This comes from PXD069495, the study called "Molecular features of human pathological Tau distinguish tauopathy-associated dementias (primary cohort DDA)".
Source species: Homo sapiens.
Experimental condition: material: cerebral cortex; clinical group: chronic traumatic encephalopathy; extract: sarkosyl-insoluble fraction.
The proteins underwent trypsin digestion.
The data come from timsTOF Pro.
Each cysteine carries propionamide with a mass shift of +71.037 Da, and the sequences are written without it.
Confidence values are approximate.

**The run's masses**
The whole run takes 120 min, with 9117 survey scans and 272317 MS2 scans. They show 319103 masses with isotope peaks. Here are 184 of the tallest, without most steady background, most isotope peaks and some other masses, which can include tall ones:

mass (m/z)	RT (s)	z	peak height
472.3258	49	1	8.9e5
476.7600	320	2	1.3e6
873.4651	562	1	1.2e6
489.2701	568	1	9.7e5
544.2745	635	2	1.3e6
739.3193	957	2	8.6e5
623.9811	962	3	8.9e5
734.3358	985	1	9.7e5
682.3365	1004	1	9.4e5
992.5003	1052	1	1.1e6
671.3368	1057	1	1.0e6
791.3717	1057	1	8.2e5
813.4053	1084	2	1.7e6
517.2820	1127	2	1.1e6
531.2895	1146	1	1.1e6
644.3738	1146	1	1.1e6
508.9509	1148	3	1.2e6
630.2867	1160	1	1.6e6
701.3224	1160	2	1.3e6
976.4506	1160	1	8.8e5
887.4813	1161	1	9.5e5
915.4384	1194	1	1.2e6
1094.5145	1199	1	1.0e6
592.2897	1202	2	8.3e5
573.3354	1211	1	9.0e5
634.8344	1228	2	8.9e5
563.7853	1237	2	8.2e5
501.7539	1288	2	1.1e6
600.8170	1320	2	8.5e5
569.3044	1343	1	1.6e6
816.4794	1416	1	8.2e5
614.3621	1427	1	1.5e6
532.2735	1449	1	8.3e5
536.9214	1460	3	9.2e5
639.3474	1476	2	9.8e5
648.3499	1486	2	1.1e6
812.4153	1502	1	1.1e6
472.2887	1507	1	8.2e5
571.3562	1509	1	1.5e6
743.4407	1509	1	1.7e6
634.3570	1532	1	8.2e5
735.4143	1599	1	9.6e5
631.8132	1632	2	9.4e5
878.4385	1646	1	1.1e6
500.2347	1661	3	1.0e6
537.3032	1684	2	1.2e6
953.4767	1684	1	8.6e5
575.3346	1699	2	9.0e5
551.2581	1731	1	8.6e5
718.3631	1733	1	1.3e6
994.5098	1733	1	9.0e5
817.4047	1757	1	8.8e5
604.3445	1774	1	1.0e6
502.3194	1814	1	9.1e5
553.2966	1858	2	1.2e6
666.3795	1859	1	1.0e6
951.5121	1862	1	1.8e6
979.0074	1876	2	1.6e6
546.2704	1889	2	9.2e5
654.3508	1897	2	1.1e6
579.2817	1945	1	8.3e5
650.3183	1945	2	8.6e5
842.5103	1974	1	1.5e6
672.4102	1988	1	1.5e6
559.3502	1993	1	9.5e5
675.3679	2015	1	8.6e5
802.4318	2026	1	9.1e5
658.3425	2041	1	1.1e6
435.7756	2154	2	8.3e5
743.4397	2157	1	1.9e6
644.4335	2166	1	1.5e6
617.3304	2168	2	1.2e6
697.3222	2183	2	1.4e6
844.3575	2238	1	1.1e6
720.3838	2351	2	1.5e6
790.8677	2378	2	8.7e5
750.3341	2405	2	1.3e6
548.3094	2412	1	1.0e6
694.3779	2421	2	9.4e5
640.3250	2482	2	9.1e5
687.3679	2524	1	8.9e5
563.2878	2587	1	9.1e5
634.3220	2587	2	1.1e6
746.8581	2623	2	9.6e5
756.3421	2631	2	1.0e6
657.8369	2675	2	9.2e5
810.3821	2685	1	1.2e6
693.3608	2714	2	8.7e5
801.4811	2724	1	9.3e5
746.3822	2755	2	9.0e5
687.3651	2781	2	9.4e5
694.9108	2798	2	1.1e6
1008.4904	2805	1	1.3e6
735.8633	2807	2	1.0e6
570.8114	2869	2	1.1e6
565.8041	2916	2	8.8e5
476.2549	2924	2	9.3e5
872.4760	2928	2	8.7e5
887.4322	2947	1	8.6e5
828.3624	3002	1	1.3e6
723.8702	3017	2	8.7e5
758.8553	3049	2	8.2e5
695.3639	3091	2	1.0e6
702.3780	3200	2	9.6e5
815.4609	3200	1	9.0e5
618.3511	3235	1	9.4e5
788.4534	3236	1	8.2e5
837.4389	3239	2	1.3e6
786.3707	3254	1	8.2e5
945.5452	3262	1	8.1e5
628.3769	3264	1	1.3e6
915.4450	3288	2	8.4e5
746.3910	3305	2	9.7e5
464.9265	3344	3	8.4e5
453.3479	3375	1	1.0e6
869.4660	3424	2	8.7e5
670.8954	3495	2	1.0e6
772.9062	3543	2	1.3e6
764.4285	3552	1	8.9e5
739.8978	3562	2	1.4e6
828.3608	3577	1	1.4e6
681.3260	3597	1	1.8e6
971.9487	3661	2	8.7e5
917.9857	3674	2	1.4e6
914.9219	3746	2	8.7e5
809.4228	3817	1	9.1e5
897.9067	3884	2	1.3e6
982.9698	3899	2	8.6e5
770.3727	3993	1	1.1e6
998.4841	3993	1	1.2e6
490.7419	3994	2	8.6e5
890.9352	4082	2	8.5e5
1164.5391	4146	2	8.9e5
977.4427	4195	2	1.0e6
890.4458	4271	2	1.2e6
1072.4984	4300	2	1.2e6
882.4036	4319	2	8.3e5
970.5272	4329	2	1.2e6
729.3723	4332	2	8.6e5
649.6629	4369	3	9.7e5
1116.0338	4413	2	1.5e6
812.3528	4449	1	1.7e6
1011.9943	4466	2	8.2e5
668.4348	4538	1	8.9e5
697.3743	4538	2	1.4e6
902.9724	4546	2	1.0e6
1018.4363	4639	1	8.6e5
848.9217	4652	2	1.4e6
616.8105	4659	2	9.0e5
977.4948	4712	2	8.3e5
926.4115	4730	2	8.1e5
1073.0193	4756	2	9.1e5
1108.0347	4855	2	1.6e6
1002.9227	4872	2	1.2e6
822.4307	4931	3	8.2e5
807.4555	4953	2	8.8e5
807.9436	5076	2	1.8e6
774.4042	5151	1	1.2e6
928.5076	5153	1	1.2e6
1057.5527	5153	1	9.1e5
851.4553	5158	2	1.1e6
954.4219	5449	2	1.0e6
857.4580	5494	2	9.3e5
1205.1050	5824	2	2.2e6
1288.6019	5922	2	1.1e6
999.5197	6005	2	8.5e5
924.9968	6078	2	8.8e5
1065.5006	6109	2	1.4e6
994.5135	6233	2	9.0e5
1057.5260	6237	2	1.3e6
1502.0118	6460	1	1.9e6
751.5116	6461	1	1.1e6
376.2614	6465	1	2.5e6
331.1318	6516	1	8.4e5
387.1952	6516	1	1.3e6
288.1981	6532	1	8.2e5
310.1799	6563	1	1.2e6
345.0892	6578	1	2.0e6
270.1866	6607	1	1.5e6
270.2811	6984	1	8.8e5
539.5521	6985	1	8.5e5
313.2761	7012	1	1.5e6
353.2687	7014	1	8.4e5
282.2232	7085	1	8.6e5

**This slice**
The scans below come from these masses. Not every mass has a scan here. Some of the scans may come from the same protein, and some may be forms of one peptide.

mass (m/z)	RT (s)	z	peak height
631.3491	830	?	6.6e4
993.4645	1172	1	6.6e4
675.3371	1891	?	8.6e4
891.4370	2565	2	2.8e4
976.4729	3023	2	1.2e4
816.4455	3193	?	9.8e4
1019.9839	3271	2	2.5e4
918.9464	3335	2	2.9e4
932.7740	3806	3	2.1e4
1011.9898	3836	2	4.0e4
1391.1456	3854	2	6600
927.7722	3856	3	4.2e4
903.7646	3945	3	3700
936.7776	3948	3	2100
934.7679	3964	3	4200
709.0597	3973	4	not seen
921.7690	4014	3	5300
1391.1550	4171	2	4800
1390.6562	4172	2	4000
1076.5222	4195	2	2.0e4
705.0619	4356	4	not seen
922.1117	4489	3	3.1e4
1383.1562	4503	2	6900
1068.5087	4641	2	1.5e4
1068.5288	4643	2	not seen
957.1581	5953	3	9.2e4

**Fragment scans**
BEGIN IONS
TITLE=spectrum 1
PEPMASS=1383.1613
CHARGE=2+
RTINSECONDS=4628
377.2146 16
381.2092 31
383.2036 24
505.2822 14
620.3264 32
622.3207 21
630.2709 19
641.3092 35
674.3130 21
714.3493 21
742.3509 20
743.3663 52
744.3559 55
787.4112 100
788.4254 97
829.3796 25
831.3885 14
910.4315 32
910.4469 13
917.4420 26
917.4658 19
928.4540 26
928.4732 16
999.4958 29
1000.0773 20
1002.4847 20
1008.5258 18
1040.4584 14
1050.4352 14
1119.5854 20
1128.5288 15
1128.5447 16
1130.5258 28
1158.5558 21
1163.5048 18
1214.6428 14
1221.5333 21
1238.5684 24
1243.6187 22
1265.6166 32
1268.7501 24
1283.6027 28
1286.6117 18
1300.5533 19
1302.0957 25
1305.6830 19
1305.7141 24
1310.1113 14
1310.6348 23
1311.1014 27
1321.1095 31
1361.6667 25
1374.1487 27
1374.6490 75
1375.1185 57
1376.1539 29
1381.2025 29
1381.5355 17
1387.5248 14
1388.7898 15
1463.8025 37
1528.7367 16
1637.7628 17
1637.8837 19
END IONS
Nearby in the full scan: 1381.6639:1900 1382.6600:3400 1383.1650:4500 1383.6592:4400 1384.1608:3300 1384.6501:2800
Likeliest peptide: unknown

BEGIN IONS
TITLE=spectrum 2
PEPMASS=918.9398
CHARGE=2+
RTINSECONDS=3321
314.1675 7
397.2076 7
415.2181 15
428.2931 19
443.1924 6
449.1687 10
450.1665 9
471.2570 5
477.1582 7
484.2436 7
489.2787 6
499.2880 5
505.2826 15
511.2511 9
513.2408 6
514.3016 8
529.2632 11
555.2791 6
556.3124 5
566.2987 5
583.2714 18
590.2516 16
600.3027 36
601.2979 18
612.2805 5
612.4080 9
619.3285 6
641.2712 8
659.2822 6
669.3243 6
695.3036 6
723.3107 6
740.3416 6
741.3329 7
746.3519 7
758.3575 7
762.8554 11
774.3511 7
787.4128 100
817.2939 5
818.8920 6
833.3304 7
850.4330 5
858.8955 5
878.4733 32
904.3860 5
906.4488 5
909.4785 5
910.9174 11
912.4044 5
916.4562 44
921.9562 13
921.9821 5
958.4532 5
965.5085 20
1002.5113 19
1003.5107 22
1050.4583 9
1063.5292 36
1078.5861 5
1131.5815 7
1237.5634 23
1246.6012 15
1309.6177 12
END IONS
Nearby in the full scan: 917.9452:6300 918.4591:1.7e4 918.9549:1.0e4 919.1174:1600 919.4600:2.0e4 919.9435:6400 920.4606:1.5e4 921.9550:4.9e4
Likeliest peptide: AEITNACFEPANQMVK, 0.99
Protein: Tubulin alpha-1B chain (TUBA1B, P68363) (or a close relative)
Marked peaks: b3 = 314.1675, b4-H2O = 397.2076, b4 = 415.2181, y4 = 505.2826, b5-H2O = 511.2511, b5 = 529.2632, b6-NH3 = 583.2714, b6 = 600.3027, y5 = 619.3285, a7 = 746.3519, b7 = 774.3511, y7 = 787.4128, y14 2+ = 818.8920, b8-NH3 = 904.3860, y8 = 916.4562, b9 = 1050.4583, y9 = 1063.5292, y10 = 1237.5634

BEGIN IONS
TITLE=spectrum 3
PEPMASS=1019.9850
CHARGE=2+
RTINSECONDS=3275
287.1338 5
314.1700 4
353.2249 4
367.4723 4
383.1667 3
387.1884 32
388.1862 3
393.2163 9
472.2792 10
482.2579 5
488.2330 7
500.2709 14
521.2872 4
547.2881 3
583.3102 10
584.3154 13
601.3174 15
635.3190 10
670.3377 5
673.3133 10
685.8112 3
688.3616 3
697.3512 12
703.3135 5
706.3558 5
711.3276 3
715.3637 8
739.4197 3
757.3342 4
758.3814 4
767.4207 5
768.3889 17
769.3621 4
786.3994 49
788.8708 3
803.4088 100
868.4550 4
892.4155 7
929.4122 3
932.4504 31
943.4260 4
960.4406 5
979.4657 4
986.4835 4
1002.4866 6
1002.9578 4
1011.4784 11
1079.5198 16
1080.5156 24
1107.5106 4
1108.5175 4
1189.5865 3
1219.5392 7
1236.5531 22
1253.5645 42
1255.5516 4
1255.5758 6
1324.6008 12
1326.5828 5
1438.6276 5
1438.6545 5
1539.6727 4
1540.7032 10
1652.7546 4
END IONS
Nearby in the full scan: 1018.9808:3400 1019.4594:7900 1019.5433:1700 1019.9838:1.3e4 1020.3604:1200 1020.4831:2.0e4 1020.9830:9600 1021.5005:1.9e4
Likeliest peptide: SVAEITNACFEPANQM(+15.99)VK, 0.99
Protein: Tubulin alpha-1B chain (TUBA1B, P68363) (or a close relative)
Marked peaks: int. TNA = 287.1338, int. AEI = 314.1700, b4 = 387.1884, y3 = 393.2163, a5 = 472.2792, b5-H2O = 482.2579, b5 = 500.2709, b6-H2O = 583.3102, b6 = 601.3174, y5 = 635.3190, b7-H2O = 697.3512, y6 = 706.3558, b7 = 715.3637, b8-H2O = 768.3889, b8-NH3 = 769.3621, b8 = 786.3994, y7 = 803.4088, y8-CH4SO = 868.4550, y8 = 932.4504, b9-NH3 = 943.4260, b9 = 960.4406, parent-NH3 2+ = 1011.4784, y9 = 1079.5198, b10 = 1107.5106, b10 isotope = 1108.5175, b11-NH3 = 1219.5392, b11 = 1236.5531, y10 = 1253.5645, y11 = 1324.6008, y12 = 1438.6545, y13 = 1539.6727, y14 = 1652.7546

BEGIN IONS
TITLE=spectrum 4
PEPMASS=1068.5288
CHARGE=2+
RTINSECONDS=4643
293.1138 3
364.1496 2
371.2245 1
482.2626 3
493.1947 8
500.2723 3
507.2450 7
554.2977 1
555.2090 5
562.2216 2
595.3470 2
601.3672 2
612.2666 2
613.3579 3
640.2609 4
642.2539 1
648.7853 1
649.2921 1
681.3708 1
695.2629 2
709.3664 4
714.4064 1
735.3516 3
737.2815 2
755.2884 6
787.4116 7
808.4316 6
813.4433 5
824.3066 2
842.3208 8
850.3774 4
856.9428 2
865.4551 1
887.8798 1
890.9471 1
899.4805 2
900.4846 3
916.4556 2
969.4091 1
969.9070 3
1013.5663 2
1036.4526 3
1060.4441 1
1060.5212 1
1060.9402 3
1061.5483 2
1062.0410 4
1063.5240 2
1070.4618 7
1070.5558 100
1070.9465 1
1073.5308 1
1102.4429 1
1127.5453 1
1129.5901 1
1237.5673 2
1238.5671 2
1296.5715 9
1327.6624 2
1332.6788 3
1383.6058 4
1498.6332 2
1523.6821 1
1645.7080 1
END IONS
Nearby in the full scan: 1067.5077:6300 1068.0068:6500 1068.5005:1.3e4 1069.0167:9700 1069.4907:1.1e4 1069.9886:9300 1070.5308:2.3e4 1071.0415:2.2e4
Compared with scan 2, the neutral mass is about 299.18 Da heavier. Recurring here: that scan's y7, y8, y9 and y10. Moved by the same mass: scan 2's b3 to 613.3579 (b6 here), b4 to 714.4064 (b7 here), b6 to 899.4805 (b9 here), b7 to 1073.5308 (b10 here).
Likeliest peptide: LSVAEITNACFEPANQMVK, 0.90
Protein: Tubulin alpha-1B chain (TUBA1B, P68363) (or a close relative)
Marked peaks: b4 = 371.2245, b5-H2O = 482.2626, b5 = 500.2723, b6-H2O = 595.3470, b6 = 613.3579, b7 = 714.4064, y7 = 787.4116, b9 = 899.4805, y8 = 916.4556, y9 = 1063.5240, b10 = 1073.5308, y10 = 1237.5673, y10 isotope = 1238.5671, y13 = 1523.6821

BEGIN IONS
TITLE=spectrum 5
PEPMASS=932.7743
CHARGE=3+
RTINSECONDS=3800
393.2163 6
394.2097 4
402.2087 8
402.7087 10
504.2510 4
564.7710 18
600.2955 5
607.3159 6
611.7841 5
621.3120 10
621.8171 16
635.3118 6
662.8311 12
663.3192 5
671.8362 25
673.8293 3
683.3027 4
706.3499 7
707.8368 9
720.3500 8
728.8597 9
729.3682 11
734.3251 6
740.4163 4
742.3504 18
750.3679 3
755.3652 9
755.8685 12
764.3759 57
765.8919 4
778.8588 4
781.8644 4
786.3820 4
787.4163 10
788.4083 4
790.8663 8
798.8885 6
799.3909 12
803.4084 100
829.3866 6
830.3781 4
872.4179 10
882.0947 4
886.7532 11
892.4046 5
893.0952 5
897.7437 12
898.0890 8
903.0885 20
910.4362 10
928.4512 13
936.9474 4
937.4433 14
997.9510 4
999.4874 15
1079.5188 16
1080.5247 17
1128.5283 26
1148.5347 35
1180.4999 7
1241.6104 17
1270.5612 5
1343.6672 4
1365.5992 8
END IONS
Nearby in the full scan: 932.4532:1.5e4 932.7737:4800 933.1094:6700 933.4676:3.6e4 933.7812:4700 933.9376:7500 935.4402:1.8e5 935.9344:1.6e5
Likeliest peptide: not identified

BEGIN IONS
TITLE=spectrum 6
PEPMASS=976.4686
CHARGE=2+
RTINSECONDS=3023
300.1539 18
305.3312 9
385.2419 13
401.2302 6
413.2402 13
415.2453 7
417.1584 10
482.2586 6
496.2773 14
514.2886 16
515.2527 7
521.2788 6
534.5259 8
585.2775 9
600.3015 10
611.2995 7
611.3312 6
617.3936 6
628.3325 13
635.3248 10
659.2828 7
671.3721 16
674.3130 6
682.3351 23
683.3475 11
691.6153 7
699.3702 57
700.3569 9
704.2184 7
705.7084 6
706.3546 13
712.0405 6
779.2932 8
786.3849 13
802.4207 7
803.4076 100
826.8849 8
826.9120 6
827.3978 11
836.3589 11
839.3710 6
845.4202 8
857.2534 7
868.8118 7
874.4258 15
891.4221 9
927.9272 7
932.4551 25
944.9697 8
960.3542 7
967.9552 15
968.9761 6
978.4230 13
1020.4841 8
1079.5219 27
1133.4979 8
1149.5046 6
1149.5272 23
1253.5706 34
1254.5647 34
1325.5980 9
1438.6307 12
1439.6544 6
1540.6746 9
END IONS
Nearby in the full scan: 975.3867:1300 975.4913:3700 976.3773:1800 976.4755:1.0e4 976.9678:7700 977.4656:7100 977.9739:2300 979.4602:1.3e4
Against scan 3, this peptide measures about 87.03 Da lighter. The peaks in common include that scan's y5, y6, y7, y8, y9, y10 and y12. Shifted by that mass: that scan's b4 to 300.1539 (b3 here), b5 to 413.2402 (b4 here), b6 to 514.2886 (b5 here), b7 to 628.3325 (b6 here), b8 to 699.3702 (b7 here).
Likeliest peptide: VAEITNACFEPANQM(+15.99)VK, 0.99
Protein: Tubulin alpha-1B chain (TUBA1B, P68363) (or a close relative)
Marked peaks: b3 = 300.1539, b4 = 413.2402, b5-H2O = 496.2773, b5 = 514.2886, y4 = 521.2788, b6-NH3 = 611.2995, b6 = 628.3325, y5 = 635.3248, a7 = 671.3721, b7-NH3 = 682.3351, b7 = 699.3702, y6 = 706.3546, y7-NH3 = 786.3849, y7 = 803.4076, y14 2+ = 826.8849, y15 2+ = 891.4221, y8 = 932.4551, parent-NH3 2+ = 967.9552, b9 = 1020.4841, y9 = 1079.5219, b10 = 1149.5272, y10 = 1253.5706, y10 isotope = 1254.5647, y12 = 1438.6307

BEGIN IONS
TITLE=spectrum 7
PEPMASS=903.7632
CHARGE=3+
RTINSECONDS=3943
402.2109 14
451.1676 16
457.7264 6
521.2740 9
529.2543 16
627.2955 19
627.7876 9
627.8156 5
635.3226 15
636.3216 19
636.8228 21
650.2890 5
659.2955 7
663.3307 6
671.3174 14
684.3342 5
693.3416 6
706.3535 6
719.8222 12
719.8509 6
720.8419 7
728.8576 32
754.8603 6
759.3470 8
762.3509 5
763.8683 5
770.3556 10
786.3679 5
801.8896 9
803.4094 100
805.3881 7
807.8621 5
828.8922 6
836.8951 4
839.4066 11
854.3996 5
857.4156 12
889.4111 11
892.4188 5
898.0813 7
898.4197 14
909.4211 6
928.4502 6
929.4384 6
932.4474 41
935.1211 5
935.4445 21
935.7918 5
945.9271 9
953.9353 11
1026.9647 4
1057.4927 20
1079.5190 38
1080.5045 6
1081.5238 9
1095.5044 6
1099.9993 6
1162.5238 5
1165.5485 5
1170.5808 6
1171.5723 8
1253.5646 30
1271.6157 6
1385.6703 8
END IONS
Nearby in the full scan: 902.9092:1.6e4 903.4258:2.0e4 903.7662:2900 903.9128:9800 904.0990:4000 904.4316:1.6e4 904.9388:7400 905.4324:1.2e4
Relative to scan 3, the neutral mass is about 670.31 Da heavier. The peaks in common include scan 3's y5, y6, y7, y8, y9 and y10. Moved by the same mass: that scan's b4 to 1057.4927 (b9 here), b5 to 1170.5808 (b10 here), b6 to 1271.6157 (b11 here), b7 to 1385.6703 (b12 here).
Likeliest peptide: YHEQLSVAEITNACFEPANQM(+15.99)VK, 0.99
Protein: Tubulin alpha-1B chain (TUBA1B, P68363) (or a close relative)
Marked peaks: y7 2+ = 402.2109, int. CFE = 451.1676, y8-H2O 2+ = 457.7264, y4 = 521.2740, b9 2+ = 529.2543, y10 2+ = 627.2955, b11-NH3 2+ = 627.8156, y5 = 635.3226, b11 2+ = 636.3216, b11 2+ isotope = 636.8228, b5 = 671.3174, b12-H2O 2+ = 684.3342, b12 2+ = 693.3416, y6 = 706.3535, y12 2+ = 719.8222, b13-H2O 2+ = 719.8509, b13 2+ = 728.8576, y13 2+ = 770.3556, y7-NH3 = 786.3679, y7 = 803.4094, b7-H2O = 839.4066, b7 = 857.4156, b15 2+ = 889.4111, parent-NH3 3+ = 898.0813, parent-NH3 3+ isotope = 898.4197, b8 = 928.4502, y8 = 932.4474, b16 2+ = 953.9353, b9 = 1057.4927, y9 = 1079.5190, b10 = 1170.5808, y10 = 1253.5646, b11 = 1271.6157, b12 = 1385.6703

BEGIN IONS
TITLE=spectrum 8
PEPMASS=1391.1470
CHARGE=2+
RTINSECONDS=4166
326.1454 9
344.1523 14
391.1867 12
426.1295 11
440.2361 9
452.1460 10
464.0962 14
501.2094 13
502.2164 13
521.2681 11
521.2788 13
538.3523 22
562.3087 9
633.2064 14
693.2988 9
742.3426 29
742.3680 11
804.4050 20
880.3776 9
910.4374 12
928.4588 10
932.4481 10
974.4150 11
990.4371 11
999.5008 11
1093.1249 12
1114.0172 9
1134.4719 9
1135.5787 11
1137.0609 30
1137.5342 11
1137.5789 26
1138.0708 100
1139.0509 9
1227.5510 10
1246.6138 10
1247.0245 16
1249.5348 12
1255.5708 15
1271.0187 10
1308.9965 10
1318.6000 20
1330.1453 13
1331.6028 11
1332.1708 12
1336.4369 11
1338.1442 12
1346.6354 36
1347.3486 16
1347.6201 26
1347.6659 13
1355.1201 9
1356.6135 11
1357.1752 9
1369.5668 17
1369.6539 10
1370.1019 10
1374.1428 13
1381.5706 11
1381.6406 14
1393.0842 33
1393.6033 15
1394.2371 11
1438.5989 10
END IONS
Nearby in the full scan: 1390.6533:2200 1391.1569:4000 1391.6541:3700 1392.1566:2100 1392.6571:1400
Likeliest peptide: AYHEQLSVAEITNACFEPAN(+0.98)QM(+15.99)VK, 0.45; or none of these, 0.55
Protein: Tubulin alpha-1B chain (TUBA1B, P68363) (or a close relative), if the peptide is right
Marked peaks: b4 = 501.2094, y4 = 521.2788, b6 = 742.3426, y7 = 804.4050, b8-H2O = 910.4374, b8 = 928.4588, b9 = 999.5008, y23-H2O 2+ = 1346.6354

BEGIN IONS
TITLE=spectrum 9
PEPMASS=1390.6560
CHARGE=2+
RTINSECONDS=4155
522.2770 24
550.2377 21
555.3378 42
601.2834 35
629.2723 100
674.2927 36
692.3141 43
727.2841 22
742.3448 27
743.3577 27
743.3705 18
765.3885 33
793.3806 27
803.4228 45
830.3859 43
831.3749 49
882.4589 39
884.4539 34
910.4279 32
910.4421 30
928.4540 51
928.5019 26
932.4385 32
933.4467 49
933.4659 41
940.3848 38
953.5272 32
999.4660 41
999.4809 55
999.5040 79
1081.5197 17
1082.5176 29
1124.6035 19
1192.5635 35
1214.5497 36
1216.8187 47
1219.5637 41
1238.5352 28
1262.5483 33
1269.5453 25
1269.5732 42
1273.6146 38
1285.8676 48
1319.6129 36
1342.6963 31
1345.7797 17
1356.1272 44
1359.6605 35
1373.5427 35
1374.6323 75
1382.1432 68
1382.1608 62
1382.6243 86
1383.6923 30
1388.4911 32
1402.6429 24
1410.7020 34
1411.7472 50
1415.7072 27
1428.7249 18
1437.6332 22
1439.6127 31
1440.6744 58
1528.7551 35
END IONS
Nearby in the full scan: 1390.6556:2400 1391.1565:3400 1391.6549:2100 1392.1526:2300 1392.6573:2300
Against scan 7, the neutral mass is about 71.03 Da heavier. Recurring here: that scan's y7 and y8. Shifted by that mass: that scan's b5 to 742.3448 (b6 here), b7 to 928.4540 (b8 here), b8 to 999.4809 (b9 here).
Likeliest peptide: AYHEQLSVAEITNACFEPANQM(+15.99)VK, 0.90
Protein: Tubulin alpha-1B chain (TUBA1B, P68363) (or a close relative)
Marked peaks: b5 = 629.2723, b6 = 742.3448, y7 = 803.4228, b8-H2O = 910.4421, b8 = 928.4540, y8 = 932.4385, b9 = 999.4809, y22 2+ = 1273.6146, parent-NH3 2+ = 1382.1432

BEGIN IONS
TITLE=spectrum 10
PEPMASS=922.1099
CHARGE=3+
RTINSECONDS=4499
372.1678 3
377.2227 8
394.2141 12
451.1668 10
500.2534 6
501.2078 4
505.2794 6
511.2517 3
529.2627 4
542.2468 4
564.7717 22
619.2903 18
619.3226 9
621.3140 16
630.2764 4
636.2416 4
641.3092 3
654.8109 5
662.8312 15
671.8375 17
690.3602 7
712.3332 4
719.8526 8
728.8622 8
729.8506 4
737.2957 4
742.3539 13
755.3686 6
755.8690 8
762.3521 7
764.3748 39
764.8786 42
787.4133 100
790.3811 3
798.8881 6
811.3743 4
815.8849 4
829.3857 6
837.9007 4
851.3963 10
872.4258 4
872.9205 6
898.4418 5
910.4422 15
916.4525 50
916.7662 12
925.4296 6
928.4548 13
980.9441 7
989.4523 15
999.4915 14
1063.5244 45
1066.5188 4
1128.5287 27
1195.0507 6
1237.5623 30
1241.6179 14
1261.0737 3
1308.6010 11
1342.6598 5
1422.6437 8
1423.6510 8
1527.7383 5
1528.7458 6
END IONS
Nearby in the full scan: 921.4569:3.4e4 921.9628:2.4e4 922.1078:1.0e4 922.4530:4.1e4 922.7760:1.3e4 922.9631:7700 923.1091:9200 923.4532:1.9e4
Against scan 9, this peptide measures about 15.99 Da lighter. Recurring here: scan 9's b6, b8 and b9. Shifted by that mass: that scan's y8 to 916.4525.
Likeliest peptide: AYHEQLSVAEITNACFEPANQMVK, 0.99
Protein: Tubulin alpha-1B chain (TUBA1B, P68363) (or a close relative)
Marked peaks: b3 = 372.1678, y3 = 377.2227, y7 2+ = 394.2141, int. CFE = 451.1668, b9 2+ = 500.2534, b4 = 501.2078, y4 = 505.2794, b10 2+ = 564.7717, y10 2+ = 619.2903, y5 = 619.3226, b11 2+ = 621.3140, int. PANQMV = 641.3092, y11 2+ = 654.8109, b12-H2O 2+ = 662.8312, b12 2+ = 671.8375, y6 = 690.3602, b13-H2O 2+ = 719.8526, b13 2+ = 728.8622, b6 = 742.3539, b14-H2O 2+ = 755.3686, b14-NH3 2+ = 755.8690, y13 2+ = 762.3521, b14 2+ = 764.3748, b14 2+ isotope = 764.8786, y7 = 787.4133, b7-H2O = 811.3743, b7 = 829.3857, b15 2+ = 851.3963, y8-H2O = 898.4418, b8-H2O = 910.4422, y8 = 916.4525, b8 = 928.4548, b17-NH3 2+ = 980.9441, b17 2+ = 989.4523, b9 = 999.4915, y9 = 1063.5244, b10 = 1128.5287, y10 = 1237.5623, b11 = 1241.6179, y11 = 1308.6010, b12 = 1342.6598, y12 = 1422.6437, y12 isotope = 1423.6510, b14 = 1527.7383, b14 isotope = 1528.7458

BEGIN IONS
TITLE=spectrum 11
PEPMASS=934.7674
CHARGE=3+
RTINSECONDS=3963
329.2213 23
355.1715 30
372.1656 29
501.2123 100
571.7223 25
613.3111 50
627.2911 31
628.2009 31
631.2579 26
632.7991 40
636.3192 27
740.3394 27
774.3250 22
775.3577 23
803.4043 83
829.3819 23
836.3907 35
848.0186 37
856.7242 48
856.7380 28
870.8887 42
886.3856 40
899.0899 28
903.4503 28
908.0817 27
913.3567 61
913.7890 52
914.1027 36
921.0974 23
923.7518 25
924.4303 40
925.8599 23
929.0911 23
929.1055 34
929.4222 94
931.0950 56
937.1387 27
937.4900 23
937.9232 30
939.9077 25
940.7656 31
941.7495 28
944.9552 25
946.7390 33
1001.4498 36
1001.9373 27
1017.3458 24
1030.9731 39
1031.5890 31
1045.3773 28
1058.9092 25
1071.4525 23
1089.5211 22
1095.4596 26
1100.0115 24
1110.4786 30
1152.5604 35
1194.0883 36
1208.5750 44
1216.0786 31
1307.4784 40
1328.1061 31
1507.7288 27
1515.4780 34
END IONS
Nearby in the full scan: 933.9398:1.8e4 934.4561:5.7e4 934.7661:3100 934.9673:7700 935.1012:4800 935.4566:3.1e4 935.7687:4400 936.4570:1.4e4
Likeliest peptide: AYHEQLSVAEITNACFEPANQM(+15.99)VK with a sodium ion in place of a proton (+21.982 Da) (unlocalised), 0.30; or none of these, 0.70
Protein: Tubulin alpha-1B chain (TUBA1B, P68363) (or a close relative), if the peptide is right
Marked peaks: b3 = 372.1656, b4 = 501.2123, y10 2+ = 627.2911, b14 2+ = 775.3577, y7 = 803.4043, b7 = 829.3819, y22 3+ = 856.7380, parent-NH3 3+ = 929.0911, y16-NH3 2+ = 929.4222, y16 2+ = 937.9232, y18 2+ = 1030.9731, y21 2+ = 1216.0786

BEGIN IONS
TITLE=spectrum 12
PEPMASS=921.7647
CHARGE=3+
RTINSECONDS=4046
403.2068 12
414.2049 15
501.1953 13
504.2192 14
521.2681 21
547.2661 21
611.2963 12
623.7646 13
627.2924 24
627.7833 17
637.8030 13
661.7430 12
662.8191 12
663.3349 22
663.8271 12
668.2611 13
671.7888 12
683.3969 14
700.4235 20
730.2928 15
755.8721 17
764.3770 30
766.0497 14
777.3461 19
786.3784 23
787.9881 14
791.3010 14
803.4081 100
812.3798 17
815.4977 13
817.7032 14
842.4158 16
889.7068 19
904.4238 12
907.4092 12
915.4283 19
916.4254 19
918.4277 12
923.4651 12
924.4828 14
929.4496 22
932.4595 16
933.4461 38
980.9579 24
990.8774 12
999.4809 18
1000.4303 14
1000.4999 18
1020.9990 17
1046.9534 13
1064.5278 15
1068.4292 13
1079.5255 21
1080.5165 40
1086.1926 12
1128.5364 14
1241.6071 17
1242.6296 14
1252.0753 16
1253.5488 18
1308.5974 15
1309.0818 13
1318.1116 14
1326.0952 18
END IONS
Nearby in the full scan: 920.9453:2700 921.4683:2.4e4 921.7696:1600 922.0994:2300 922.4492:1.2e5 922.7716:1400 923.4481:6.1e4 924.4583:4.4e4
Likeliest peptide: AYHEQLSVAEITN(-17.03)ACFEPANQM(+15.99)VK, 0.35; or none of these, 0.65
Protein: Tubulin alpha-1B chain (TUBA1B, P68363) (or a close relative), if the peptide is right
Marked peaks: y4 = 521.2681, y10 2+ = 627.2924, b12-H2O 2+ = 662.8191, b12-NH3 2+ = 663.3349, b14 2+ = 755.8721, y7-NH3 = 786.3784, y7 = 803.4081, b16-H2O 2+ = 907.4092, y8-NH3 = 915.4283, b16 2+ = 916.4254, y16 2+ = 918.4277, y8 = 932.4595, b17 2+ = 980.9579, b9 = 999.4809, y9 = 1079.5255, b10 = 1128.5364, b11 = 1241.6071, y10 = 1253.5488, b23 2+ = 1309.0818

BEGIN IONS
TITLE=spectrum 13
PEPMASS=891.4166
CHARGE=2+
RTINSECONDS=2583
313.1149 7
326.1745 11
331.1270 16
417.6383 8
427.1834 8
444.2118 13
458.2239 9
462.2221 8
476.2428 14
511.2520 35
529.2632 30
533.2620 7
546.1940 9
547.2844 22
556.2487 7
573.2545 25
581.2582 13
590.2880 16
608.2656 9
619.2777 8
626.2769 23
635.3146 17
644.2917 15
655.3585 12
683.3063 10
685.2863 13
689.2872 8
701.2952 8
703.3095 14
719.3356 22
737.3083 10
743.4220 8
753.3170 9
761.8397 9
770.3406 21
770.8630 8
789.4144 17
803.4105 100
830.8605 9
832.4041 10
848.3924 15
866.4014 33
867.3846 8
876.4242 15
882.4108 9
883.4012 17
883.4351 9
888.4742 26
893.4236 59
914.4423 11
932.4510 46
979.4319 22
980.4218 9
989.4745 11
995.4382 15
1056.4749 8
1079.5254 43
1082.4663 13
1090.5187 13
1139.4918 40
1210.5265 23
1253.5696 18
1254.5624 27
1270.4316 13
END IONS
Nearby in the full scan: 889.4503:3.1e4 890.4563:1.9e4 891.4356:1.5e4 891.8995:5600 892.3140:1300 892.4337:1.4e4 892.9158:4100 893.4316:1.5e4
Compared with scan 6, the neutral mass is about 170.10 Da lighter. The peaks in common include scan 6's y5, y7, y8, y9 and y10. Shifted by that mass: scan 6's b6 to 458.2239 (b4 here), b7 to 529.2632 (b5 here), b10 to 979.4319 (b8 here).
Likeliest peptide: EITNACFEPANQM(+15.99)VK, 0.98
Protein: Tubulin alpha-1B chain (TUBA1B, P68363) (or a close relative)
Marked peaks: b3-H2O = 326.1745, b4 = 458.2239, b5-H2O = 511.2520, b5 = 529.2632, y5 = 635.3146, b6 = 703.3095, y13-NH3 2+ = 761.8397, y13 2+ = 770.3406, y7 = 803.4105, parent-H2O 2+ = 882.4108, y8-H2O = 914.4423, y8 = 932.4510, b8 = 979.4319, y9 = 1079.5254, y10 = 1253.5696, y10 isotope = 1254.5624

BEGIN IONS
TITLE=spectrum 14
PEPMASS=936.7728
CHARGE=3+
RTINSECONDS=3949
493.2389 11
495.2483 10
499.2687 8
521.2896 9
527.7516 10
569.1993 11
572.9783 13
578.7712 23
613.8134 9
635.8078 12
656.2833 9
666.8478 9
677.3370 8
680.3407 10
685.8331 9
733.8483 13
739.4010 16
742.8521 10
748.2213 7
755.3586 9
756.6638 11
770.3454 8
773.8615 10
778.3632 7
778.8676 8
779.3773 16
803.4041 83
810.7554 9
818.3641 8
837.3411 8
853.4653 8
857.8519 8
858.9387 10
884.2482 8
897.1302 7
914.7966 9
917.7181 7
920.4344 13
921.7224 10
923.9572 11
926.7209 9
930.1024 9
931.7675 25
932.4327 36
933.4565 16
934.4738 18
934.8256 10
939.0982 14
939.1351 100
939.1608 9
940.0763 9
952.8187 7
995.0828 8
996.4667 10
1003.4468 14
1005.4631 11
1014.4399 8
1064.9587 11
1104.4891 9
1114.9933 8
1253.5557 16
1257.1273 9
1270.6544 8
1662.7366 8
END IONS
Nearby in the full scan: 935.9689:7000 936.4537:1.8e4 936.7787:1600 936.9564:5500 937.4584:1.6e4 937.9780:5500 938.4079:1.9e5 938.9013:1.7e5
Likeliest peptide: unassigned

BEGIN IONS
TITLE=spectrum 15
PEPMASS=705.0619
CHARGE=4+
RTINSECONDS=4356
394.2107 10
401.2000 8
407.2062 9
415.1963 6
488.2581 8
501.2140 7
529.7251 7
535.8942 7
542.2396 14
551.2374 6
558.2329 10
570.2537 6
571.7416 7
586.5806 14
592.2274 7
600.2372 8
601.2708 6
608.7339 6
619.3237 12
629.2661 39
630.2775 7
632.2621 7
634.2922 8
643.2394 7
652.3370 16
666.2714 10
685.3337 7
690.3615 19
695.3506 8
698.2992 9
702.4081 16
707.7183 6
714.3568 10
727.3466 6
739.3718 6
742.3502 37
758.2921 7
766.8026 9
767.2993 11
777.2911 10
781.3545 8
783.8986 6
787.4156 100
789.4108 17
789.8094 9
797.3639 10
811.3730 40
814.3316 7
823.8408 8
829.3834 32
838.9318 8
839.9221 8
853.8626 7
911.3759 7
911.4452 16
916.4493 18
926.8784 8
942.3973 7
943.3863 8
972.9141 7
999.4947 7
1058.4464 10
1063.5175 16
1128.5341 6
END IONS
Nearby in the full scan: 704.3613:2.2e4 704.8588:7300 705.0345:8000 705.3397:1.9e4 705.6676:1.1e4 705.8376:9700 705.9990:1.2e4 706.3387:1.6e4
Likeliest peptide: AYHEQLSVAEITNACFEPANQMVK plus an iron(III) ion in place of three protons (+52.911 Da), site not determined, 0.40; or none of these, 0.60
Protein: Tubulin alpha-1B chain (TUBA1B, P68363) (or a close relative), if the peptide is right
Marked peaks: y7 2+ = 394.2107, b7 2+ = 415.1963, y4-NH3 = 488.2581, b4 = 501.2140, int. PANQM = 542.2396, int. YHEQ = 558.2329, a5 = 601.2708, y5 = 619.3237, b5 = 629.2661, y6 = 690.3615, b12 2+ = 698.2992, a6 = 714.3568, b6 = 742.3502, y7 = 787.4156, b7-H2O = 811.3730, b7 = 829.3834, y8 = 916.4493, b16-H2O 2+ = 942.3973, b9 = 999.4947, y9 = 1063.5175

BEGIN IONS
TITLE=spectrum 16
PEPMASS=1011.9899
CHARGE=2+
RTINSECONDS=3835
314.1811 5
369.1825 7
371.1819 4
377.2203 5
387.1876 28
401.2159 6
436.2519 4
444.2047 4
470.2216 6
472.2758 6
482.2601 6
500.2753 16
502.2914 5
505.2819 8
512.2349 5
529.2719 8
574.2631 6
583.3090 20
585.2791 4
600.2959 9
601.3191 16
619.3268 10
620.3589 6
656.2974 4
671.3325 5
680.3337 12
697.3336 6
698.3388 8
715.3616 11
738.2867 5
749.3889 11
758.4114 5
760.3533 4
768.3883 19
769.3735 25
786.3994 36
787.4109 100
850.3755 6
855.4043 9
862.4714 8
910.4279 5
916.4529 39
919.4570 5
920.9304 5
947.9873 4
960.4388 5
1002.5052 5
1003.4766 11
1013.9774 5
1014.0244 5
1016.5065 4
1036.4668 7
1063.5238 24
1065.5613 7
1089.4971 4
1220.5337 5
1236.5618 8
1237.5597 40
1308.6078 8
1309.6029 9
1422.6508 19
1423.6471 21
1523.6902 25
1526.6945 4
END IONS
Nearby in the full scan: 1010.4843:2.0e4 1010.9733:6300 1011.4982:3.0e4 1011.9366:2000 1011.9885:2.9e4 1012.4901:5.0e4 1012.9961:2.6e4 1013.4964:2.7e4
Compared with scan 3, the neutral mass is about 15.99 Da lighter. Shared peaks include that scan's b4, b5, b6, b7, b8, b9 and b11. Moved by the same mass: that scan's y3 to 377.2203, y5 to 619.3268, y7 to 787.4109, y8 to 916.4529, y9 to 1063.5238.
Likeliest peptide: SVAEITNACFEPANQMVK, 0.99
Protein: Tubulin alpha-1B chain (TUBA1B, P68363) (or a close relative)
Marked peaks: b4-H2O = 369.1825, y3 = 377.2203, b4 = 387.1876, a5 = 472.2758, b5-H2O = 482.2601, b5 = 500.2753, y4 = 505.2819, b6-H2O = 583.3090, b6 = 601.3191, y5 = 619.3268, b7-NH3 = 698.3388, b7 = 715.3616, b8-H2O = 768.3883, b8-NH3 = 769.3735, b8 = 786.3994, y7 = 787.4109, y16-NH3 2+ = 910.4279, y8 = 916.4529, b9 = 960.4388, parent-NH3 2+ = 1003.4766, y9 = 1063.5238, b10-H2O = 1089.4971, y10-NH3 = 1220.5337, b11 = 1236.5618, y10 = 1237.5597, y11 = 1308.6078, y11 isotope = 1309.6029, y12 = 1422.6508, y12 isotope = 1423.6471, y13 = 1523.6902

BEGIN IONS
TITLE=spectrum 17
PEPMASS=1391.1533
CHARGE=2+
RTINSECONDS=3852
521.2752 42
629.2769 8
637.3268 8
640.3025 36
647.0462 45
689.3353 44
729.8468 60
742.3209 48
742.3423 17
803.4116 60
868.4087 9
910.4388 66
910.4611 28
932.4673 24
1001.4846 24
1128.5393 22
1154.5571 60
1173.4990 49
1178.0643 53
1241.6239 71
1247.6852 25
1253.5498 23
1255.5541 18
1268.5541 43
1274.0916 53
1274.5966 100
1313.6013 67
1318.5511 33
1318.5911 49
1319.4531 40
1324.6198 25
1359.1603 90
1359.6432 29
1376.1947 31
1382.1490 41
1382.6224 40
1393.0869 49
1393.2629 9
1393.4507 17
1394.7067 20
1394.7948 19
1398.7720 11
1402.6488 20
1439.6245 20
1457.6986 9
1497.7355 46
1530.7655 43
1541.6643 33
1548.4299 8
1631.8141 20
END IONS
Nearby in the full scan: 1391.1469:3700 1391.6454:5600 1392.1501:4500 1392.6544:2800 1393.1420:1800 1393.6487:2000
Compared with scan 9, the neutral mass is about 0.99 Da heavier. Shared peaks include scan 9's b5, b6 and y7. Shifted by that mass, divided by the ion's charge: scan 9's y22 2+ to 1274.0916.
Likeliest peptide: AYHEQLSVAEITN(+0.98)ACFEPANQM(+15.99)VK, 0.90; or AYHEQLSVAEITN(+0.98)ACFEP(+15.99)ANQMVK, 0.10
Localization is not certain.
Protein: Tubulin alpha-1B chain (TUBA1B, P68363) (or a close relative)
Marked peaks, assuming the first: y4 = 521.2752, b5 = 629.2769, y6-NH3 = 689.3353, b6 = 742.3423, y7 = 803.4116, b8-H2O = 910.4388, y8 = 932.4673, b10 = 1128.5393, b11 = 1241.6239, y10 = 1253.5498, b22 2+ = 1268.5541, y22 2+ = 1274.0916, y22 2+ isotope = 1274.5966, y11 = 1324.6198, parent-CH4SO 2+ = 1359.1603, parent-H2O 2+ = 1382.1490, parent-NH3 2+ = 1382.6224, y12 = 1439.6245, b13 = 1457.6986

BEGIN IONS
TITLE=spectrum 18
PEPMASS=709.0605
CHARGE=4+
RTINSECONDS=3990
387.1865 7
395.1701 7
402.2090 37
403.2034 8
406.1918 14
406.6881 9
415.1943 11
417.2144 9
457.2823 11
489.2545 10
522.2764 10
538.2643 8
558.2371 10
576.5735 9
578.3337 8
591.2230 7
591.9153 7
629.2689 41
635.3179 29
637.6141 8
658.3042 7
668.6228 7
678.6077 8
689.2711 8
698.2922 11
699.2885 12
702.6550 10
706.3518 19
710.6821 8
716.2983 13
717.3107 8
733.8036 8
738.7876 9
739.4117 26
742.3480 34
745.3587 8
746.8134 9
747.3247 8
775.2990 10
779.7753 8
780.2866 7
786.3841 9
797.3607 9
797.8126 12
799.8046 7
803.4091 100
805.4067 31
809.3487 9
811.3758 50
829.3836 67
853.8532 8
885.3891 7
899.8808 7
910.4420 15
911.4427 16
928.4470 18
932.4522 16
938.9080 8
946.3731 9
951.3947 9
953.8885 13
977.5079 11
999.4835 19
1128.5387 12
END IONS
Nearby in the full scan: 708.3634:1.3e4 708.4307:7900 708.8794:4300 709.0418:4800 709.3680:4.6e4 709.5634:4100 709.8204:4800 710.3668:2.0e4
Likeliest peptide: AYHEQLSVAEITNACFEPANQM(+15.99)VK with an iron(III) ion in place of three protons (+52.911 Da) (unlocalised), 0.40; or none of these, 0.60
Protein: Tubulin alpha-1B chain (TUBA1B, P68363) (or a close relative), if the peptide is right
Marked peaks: int. HEQ = 395.1701, y7 2+ = 402.2090, b7-H2O 2+ = 406.1918, b7-NH3 2+ = 406.6881, b7 2+ = 415.1943, int. PANQM(+15.99) = 558.2371, b10 2+ = 591.2230, b5 = 629.2689, y5 = 635.3179, b12 2+ = 698.2922, y6 = 706.3518, y7-CH4SO = 739.4117, b6 = 742.3480, b13-NH3 2+ = 746.8134, y7-NH3 = 786.3841, y7 = 803.4091, b7-H2O = 811.3758, b7 = 829.3836, b8-H2O = 910.4420, b8-NH3 = 911.4427, b8 = 928.4470, y8 = 932.4522, b16 2+ = 951.3947, b9 = 999.4835

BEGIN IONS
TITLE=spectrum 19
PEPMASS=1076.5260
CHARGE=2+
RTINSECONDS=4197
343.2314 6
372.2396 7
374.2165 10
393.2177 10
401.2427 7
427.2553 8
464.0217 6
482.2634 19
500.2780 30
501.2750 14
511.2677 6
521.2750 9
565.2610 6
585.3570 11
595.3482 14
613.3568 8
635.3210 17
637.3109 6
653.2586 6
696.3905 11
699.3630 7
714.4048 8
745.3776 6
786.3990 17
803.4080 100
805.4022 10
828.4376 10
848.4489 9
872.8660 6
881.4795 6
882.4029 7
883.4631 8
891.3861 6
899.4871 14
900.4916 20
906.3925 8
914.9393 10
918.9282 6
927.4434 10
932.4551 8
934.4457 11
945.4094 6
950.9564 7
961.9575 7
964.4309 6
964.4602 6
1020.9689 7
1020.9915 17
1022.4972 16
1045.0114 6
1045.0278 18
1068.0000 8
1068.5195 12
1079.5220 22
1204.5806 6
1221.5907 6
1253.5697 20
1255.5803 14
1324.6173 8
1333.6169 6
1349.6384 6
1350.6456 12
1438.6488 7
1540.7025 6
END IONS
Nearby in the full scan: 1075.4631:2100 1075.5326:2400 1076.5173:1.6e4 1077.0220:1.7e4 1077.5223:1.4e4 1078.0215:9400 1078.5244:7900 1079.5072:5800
Relative to scan 4, the neutral mass is about 15.99 Da heavier. Shared peaks include scan 4's b5, b6, b7 and b9. Moved by the same mass: that scan's y7 to 803.4080, y8 to 932.4551, y9 to 1079.5220, y10 to 1253.5697.
Likeliest peptide: LSVAEITNACFEPANQM(+15.99)VK, 0.99
Protein: Tubulin alpha-1B chain (TUBA1B, P68363) (or a close relative)
Marked peaks: y3 = 393.2177, b5-H2O = 482.2634, b5 = 500.2780, y4 = 521.2750, b6-H2O = 595.3482, b6 = 613.3568, y5 = 635.3210, b7-H2O = 696.3905, b7 = 714.4048, y7 = 803.4080, b8 = 828.4376, b9-H2O = 881.4795, y15-H2O 2+ = 882.4029, b9 = 899.4871, y8 = 932.4551, y9 = 1079.5220, y10 = 1253.5697, y11 = 1324.6173, b12 = 1349.6384, y12 = 1438.6488

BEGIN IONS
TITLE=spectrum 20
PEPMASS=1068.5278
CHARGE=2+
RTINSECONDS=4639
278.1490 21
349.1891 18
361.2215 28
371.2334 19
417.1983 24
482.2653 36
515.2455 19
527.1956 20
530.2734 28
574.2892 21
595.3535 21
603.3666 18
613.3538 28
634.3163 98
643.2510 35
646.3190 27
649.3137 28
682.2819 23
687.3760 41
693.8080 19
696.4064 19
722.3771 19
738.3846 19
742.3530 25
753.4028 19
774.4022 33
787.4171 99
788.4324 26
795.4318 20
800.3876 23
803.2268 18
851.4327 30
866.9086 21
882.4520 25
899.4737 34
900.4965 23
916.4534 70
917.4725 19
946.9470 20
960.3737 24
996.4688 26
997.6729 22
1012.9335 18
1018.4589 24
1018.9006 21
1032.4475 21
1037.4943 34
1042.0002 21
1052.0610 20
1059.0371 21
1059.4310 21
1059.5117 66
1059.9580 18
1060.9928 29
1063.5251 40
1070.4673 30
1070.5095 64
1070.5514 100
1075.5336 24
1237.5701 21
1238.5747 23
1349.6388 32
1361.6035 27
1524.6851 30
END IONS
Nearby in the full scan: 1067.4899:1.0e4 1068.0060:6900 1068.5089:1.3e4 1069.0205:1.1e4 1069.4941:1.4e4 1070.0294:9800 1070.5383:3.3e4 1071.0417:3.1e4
The same precursor as scan 4 and at about the same time. The peaks in common include scan 4's b4, b6, b9, y7, y8, y9 and y10.
Likeliest peptide: LSVAEITNACFEPANQMVK, 0.75; or none of these, 0.25
Protein: Tubulin alpha-1B chain (TUBA1B, P68363) (or a close relative), if the peptide is right
Marked peaks: b4 = 371.2334, b5-H2O = 482.2653, b6 = 613.3538, y7 = 787.4171, b9-NH3 = 882.4520, b9 = 899.4737, y8 = 916.4534, parent-H2O 2+ = 1059.5117, y9 = 1063.5251, y10 = 1237.5701, y10 isotope = 1238.5747, b12 = 1349.6388

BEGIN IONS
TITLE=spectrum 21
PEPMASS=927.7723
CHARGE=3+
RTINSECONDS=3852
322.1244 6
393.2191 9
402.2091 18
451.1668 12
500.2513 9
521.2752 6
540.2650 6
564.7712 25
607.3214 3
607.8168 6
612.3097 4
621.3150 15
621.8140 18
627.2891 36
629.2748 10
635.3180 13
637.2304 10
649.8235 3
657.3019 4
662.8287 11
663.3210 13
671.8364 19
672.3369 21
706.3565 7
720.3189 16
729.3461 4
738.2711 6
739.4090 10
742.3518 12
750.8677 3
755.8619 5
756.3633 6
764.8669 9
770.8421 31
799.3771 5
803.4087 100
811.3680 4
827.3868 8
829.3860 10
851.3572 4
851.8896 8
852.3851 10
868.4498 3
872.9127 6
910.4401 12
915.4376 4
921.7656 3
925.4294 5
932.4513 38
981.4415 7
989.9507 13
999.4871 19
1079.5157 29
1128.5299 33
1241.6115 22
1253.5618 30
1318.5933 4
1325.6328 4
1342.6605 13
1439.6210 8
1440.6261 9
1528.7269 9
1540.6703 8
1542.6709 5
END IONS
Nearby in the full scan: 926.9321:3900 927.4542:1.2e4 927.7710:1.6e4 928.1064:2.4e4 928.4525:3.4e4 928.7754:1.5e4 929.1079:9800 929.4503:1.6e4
Same neutral mass as scan 17, at another charge and at about the same time. Recurring here: scan 17's b6, b10, b11, y4, y7, y8, y10 and y12.
Likeliest peptide: AYHEQLSVAEITN(+0.98)ACFEPANQM(+15.99)VK, 0.98
Protein: Tubulin alpha-1B chain (TUBA1B, P68363) (or a close relative)
Marked peaks: int. CF = 322.1244, y3 = 393.2191, y7 2+ = 402.2091, int. CFE = 451.1668, b9 2+ = 500.2513, y4 = 521.2752, y9 2+ = 540.2650, b10 2+ = 564.7712, b11-H2O 2+ = 612.3097, b11 2+ = 621.3150, b11 2+ isotope = 621.8140, y10 2+ = 627.2891, b5 = 629.2748, y5 = 635.3180, int. PANQM(+15.99)V = 657.3019, b12-H2O 2+ = 662.8287, b12-NH3 2+ = 663.3210, b12 2+ = 671.8364, b12 2+ isotope = 672.3369, y6 = 706.3565, y12 2+ = 720.3189, b13 2+ = 729.3461, y7-CH4SO = 739.4090, b6 = 742.3518, b14-H2O 2+ = 755.8619, b14-NH3 2+ = 756.3633, b14 2+ = 764.8669, y13 2+ = 770.8421, y7 = 803.4087, b7-H2O = 811.3680, y14 2+ = 827.3868, b7 = 829.3860, b15 2+ = 851.8896, b15 2+ isotope = 852.3851, y8-CH4SO = 868.4498, b8-H2O = 910.4401, y8-NH3 = 915.4376, parent-H2O 3+ = 921.7656, b16 2+ = 925.4294, y8 = 932.4513, b17-NH3 2+ = 981.4415, b17 2+ = 989.9507, b9 = 999.4871, y9 = 1079.5157, b10 = 1128.5299, b11 = 1241.6115, y10 = 1253.5618, b12-NH3 = 1325.6328, b12 = 1342.6605, y12 = 1439.6210, y12 isotope = 1440.6261, b14 = 1528.7269, y13 = 1540.6703

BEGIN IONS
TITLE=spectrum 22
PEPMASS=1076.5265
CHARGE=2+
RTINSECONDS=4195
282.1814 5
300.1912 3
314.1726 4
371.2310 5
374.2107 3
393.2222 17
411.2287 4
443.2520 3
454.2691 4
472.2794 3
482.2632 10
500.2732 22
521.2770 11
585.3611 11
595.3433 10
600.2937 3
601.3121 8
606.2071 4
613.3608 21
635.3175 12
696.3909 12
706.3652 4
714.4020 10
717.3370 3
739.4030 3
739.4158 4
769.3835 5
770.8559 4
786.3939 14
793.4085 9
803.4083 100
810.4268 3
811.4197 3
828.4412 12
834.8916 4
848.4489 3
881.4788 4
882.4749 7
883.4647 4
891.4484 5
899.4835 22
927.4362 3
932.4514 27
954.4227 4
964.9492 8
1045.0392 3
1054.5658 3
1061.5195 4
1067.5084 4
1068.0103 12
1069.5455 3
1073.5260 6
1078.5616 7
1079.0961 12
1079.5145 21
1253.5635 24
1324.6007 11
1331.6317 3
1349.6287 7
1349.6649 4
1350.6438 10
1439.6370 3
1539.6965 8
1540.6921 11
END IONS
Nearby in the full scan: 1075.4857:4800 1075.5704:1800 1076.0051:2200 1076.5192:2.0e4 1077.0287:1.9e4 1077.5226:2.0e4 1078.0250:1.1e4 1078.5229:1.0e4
The same precursor as scan 19 and at about the same time. Recurring here: that scan's y3, y4, y5, y7, y8, y9, y10 and y11.
Likeliest peptide: LSVAEITNACFEPANQM(+15.99)VK, 0.99
Protein: Tubulin alpha-1B chain (TUBA1B, P68363) (or a close relative)
Marked peaks: b3-H2O = 282.1814, b3 = 300.1912, int. AEI = 314.1726, b4 = 371.2310, y3 = 393.2222, a5 = 472.2794, b5-H2O = 482.2632, b5 = 500.2732, y4 = 521.2770, a6 = 585.3611, b6-H2O = 595.3433, b6 = 613.3608, y5 = 635.3175, b7-H2O = 696.3909, y6 = 706.3652, b7 = 714.4020, y7-NH3 = 786.3939, y7 = 803.4083, b8-H2O = 810.4268, b8-NH3 = 811.4197, b8 = 828.4412, b9-H2O = 881.4788, b9 = 899.4835, y8 = 932.4514, y9-H2O = 1061.5195, parent-H2O 2+ = 1067.5084, parent-NH3 2+ = 1068.0103, b10 = 1073.5260, y9 = 1079.5145, y10 = 1253.5635, y11 = 1324.6007, b12-H2O = 1331.6317, b12 = 1349.6287, b12 isotope = 1350.6438, y13 = 1539.6965, y13 isotope = 1540.6921

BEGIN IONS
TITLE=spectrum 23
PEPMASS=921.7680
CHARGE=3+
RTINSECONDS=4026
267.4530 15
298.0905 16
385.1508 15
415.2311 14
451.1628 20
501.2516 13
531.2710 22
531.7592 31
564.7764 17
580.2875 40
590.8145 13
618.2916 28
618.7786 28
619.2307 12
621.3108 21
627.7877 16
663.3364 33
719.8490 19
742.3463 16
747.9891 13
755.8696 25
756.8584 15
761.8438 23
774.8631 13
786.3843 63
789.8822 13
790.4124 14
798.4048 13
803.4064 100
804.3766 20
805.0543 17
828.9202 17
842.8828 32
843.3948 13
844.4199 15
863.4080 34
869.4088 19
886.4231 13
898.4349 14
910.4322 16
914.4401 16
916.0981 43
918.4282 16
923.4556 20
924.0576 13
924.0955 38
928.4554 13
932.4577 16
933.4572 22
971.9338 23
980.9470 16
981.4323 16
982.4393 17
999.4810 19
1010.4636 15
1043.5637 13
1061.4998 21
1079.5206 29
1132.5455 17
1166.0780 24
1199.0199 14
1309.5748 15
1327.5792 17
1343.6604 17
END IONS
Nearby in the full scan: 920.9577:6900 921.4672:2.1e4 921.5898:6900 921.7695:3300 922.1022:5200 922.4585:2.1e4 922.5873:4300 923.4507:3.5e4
Likeliest peptide: AYHEQLSVAEITN(-17.03)ACFEPANQM(+15.99)VK, 0.35; or none of these, 0.65
Protein: Tubulin alpha-1B chain (TUBA1B, P68363) (or a close relative), if the peptide is right
Marked peaks: int. CFE = 451.1628, y9-NH3 2+ = 531.7592, b10 2+ = 564.7764, y5-NH3 = 618.2916, y10-NH3 2+ = 618.7786, b11 2+ = 621.3108, b6 = 742.3463, b14 2+ = 755.8696, y13 2+ = 761.8438, y7-NH3 = 786.3843, y7 = 803.4064, b15 2+ = 842.8828, y16-CH4SO 2+ = 886.4231, b8-H2O = 910.4322, y8-H2O = 914.4401, parent-NH3 3+ = 916.0981, y16 2+ = 918.4282, b8 = 928.4554, y8 = 932.4577, b17-H2O 2+ = 971.9338, b17 2+ = 980.9470, b9 = 999.4810, y9-H2O = 1061.4998, y9 = 1079.5206

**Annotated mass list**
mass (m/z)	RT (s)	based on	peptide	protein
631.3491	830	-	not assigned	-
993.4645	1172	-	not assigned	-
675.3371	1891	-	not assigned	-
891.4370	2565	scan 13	EITNACFEPANQM(+15.99)VK	TUBA1B (or a close relative)
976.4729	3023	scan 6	VAEITNACFEPANQM(+15.99)VK	TUBA1B (or a close relative)
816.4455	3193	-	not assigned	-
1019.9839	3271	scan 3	SVAEITNACFEPANQM(+15.99)VK	TUBA1B (or a close relative)
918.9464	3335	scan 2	AEITNACFEPANQMVK	TUBA1B (or a close relative)
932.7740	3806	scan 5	not assigned	-
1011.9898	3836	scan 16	SVAEITNACFEPANQMVK	TUBA1B (or a close relative)
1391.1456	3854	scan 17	AYHEQLSVAEITN(+0.98)ACFEPANQM(+15.99)VK (site uncertain)	TUBA1B (or a close relative)
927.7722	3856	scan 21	AYHEQLSVAEITN(+0.98)ACFEPANQM(+15.99)VK	TUBA1B (or a close relative)
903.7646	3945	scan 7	YHEQLSVAEITNACFEPANQM(+15.99)VK	TUBA1B (or a close relative)
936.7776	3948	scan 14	not assigned	-
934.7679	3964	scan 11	AYHEQLSVAEITNACFEPANQM(+15.99)VK + a sodium ion in place of a proton (+21.982 Da) (site open) (only a guess)	TUBA1B (or a close relative), if the peptide is right
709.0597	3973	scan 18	AYHEQLSVAEITNACFEPANQM(+15.99)VK, carrying an iron(III) ion in place of three protons (+52.911 Da) at an undetermined site (only a guess)	TUBA1B (or a close relative), if the peptide is right
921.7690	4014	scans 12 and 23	AYHEQLSVAEITN(-17.03)ACFEPANQM(+15.99)VK (only a guess)	TUBA1B (or a close relative), if the peptide is right
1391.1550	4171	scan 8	AYHEQLSVAEITNACFEPAN(+0.98)QM(+15.99)VK (only a guess)	TUBA1B (or a close relative), if the peptide is right
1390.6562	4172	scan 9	AYHEQLSVAEITNACFEPANQM(+15.99)VK	TUBA1B (or a close relative)
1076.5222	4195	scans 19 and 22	LSVAEITNACFEPANQM(+15.99)VK	TUBA1B (or a close relative)
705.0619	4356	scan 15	AYHEQLSVAEITNACFEPANQMVK + an iron(III) ion in place of three protons (+52.911 Da) (site open) (only a guess)	TUBA1B (or a close relative), if the peptide is right
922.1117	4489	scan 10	AYHEQLSVAEITNACFEPANQMVK	TUBA1B (or a close relative)
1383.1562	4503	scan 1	not assigned	-
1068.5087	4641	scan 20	LSVAEITNACFEPANQMVK (uncertain)	TUBA1B (or a close relative), if the peptide is right
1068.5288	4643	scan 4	LSVAEITNACFEPANQMVK	TUBA1B (or a close relative)
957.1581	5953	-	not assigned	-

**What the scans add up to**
- Scans 2, 3, 4, 6, 7, 9, 10, 13, 16, 17, 19, 21 and 22: 7 peptides of Tubulin alpha-1B chain (TUBA1B, P68363). These scans cover residues 281-304 of its 451 residues. Each could also come from a close relative. Scans 8, 11, 12, 15, 18, 20 and 23 may belong here too.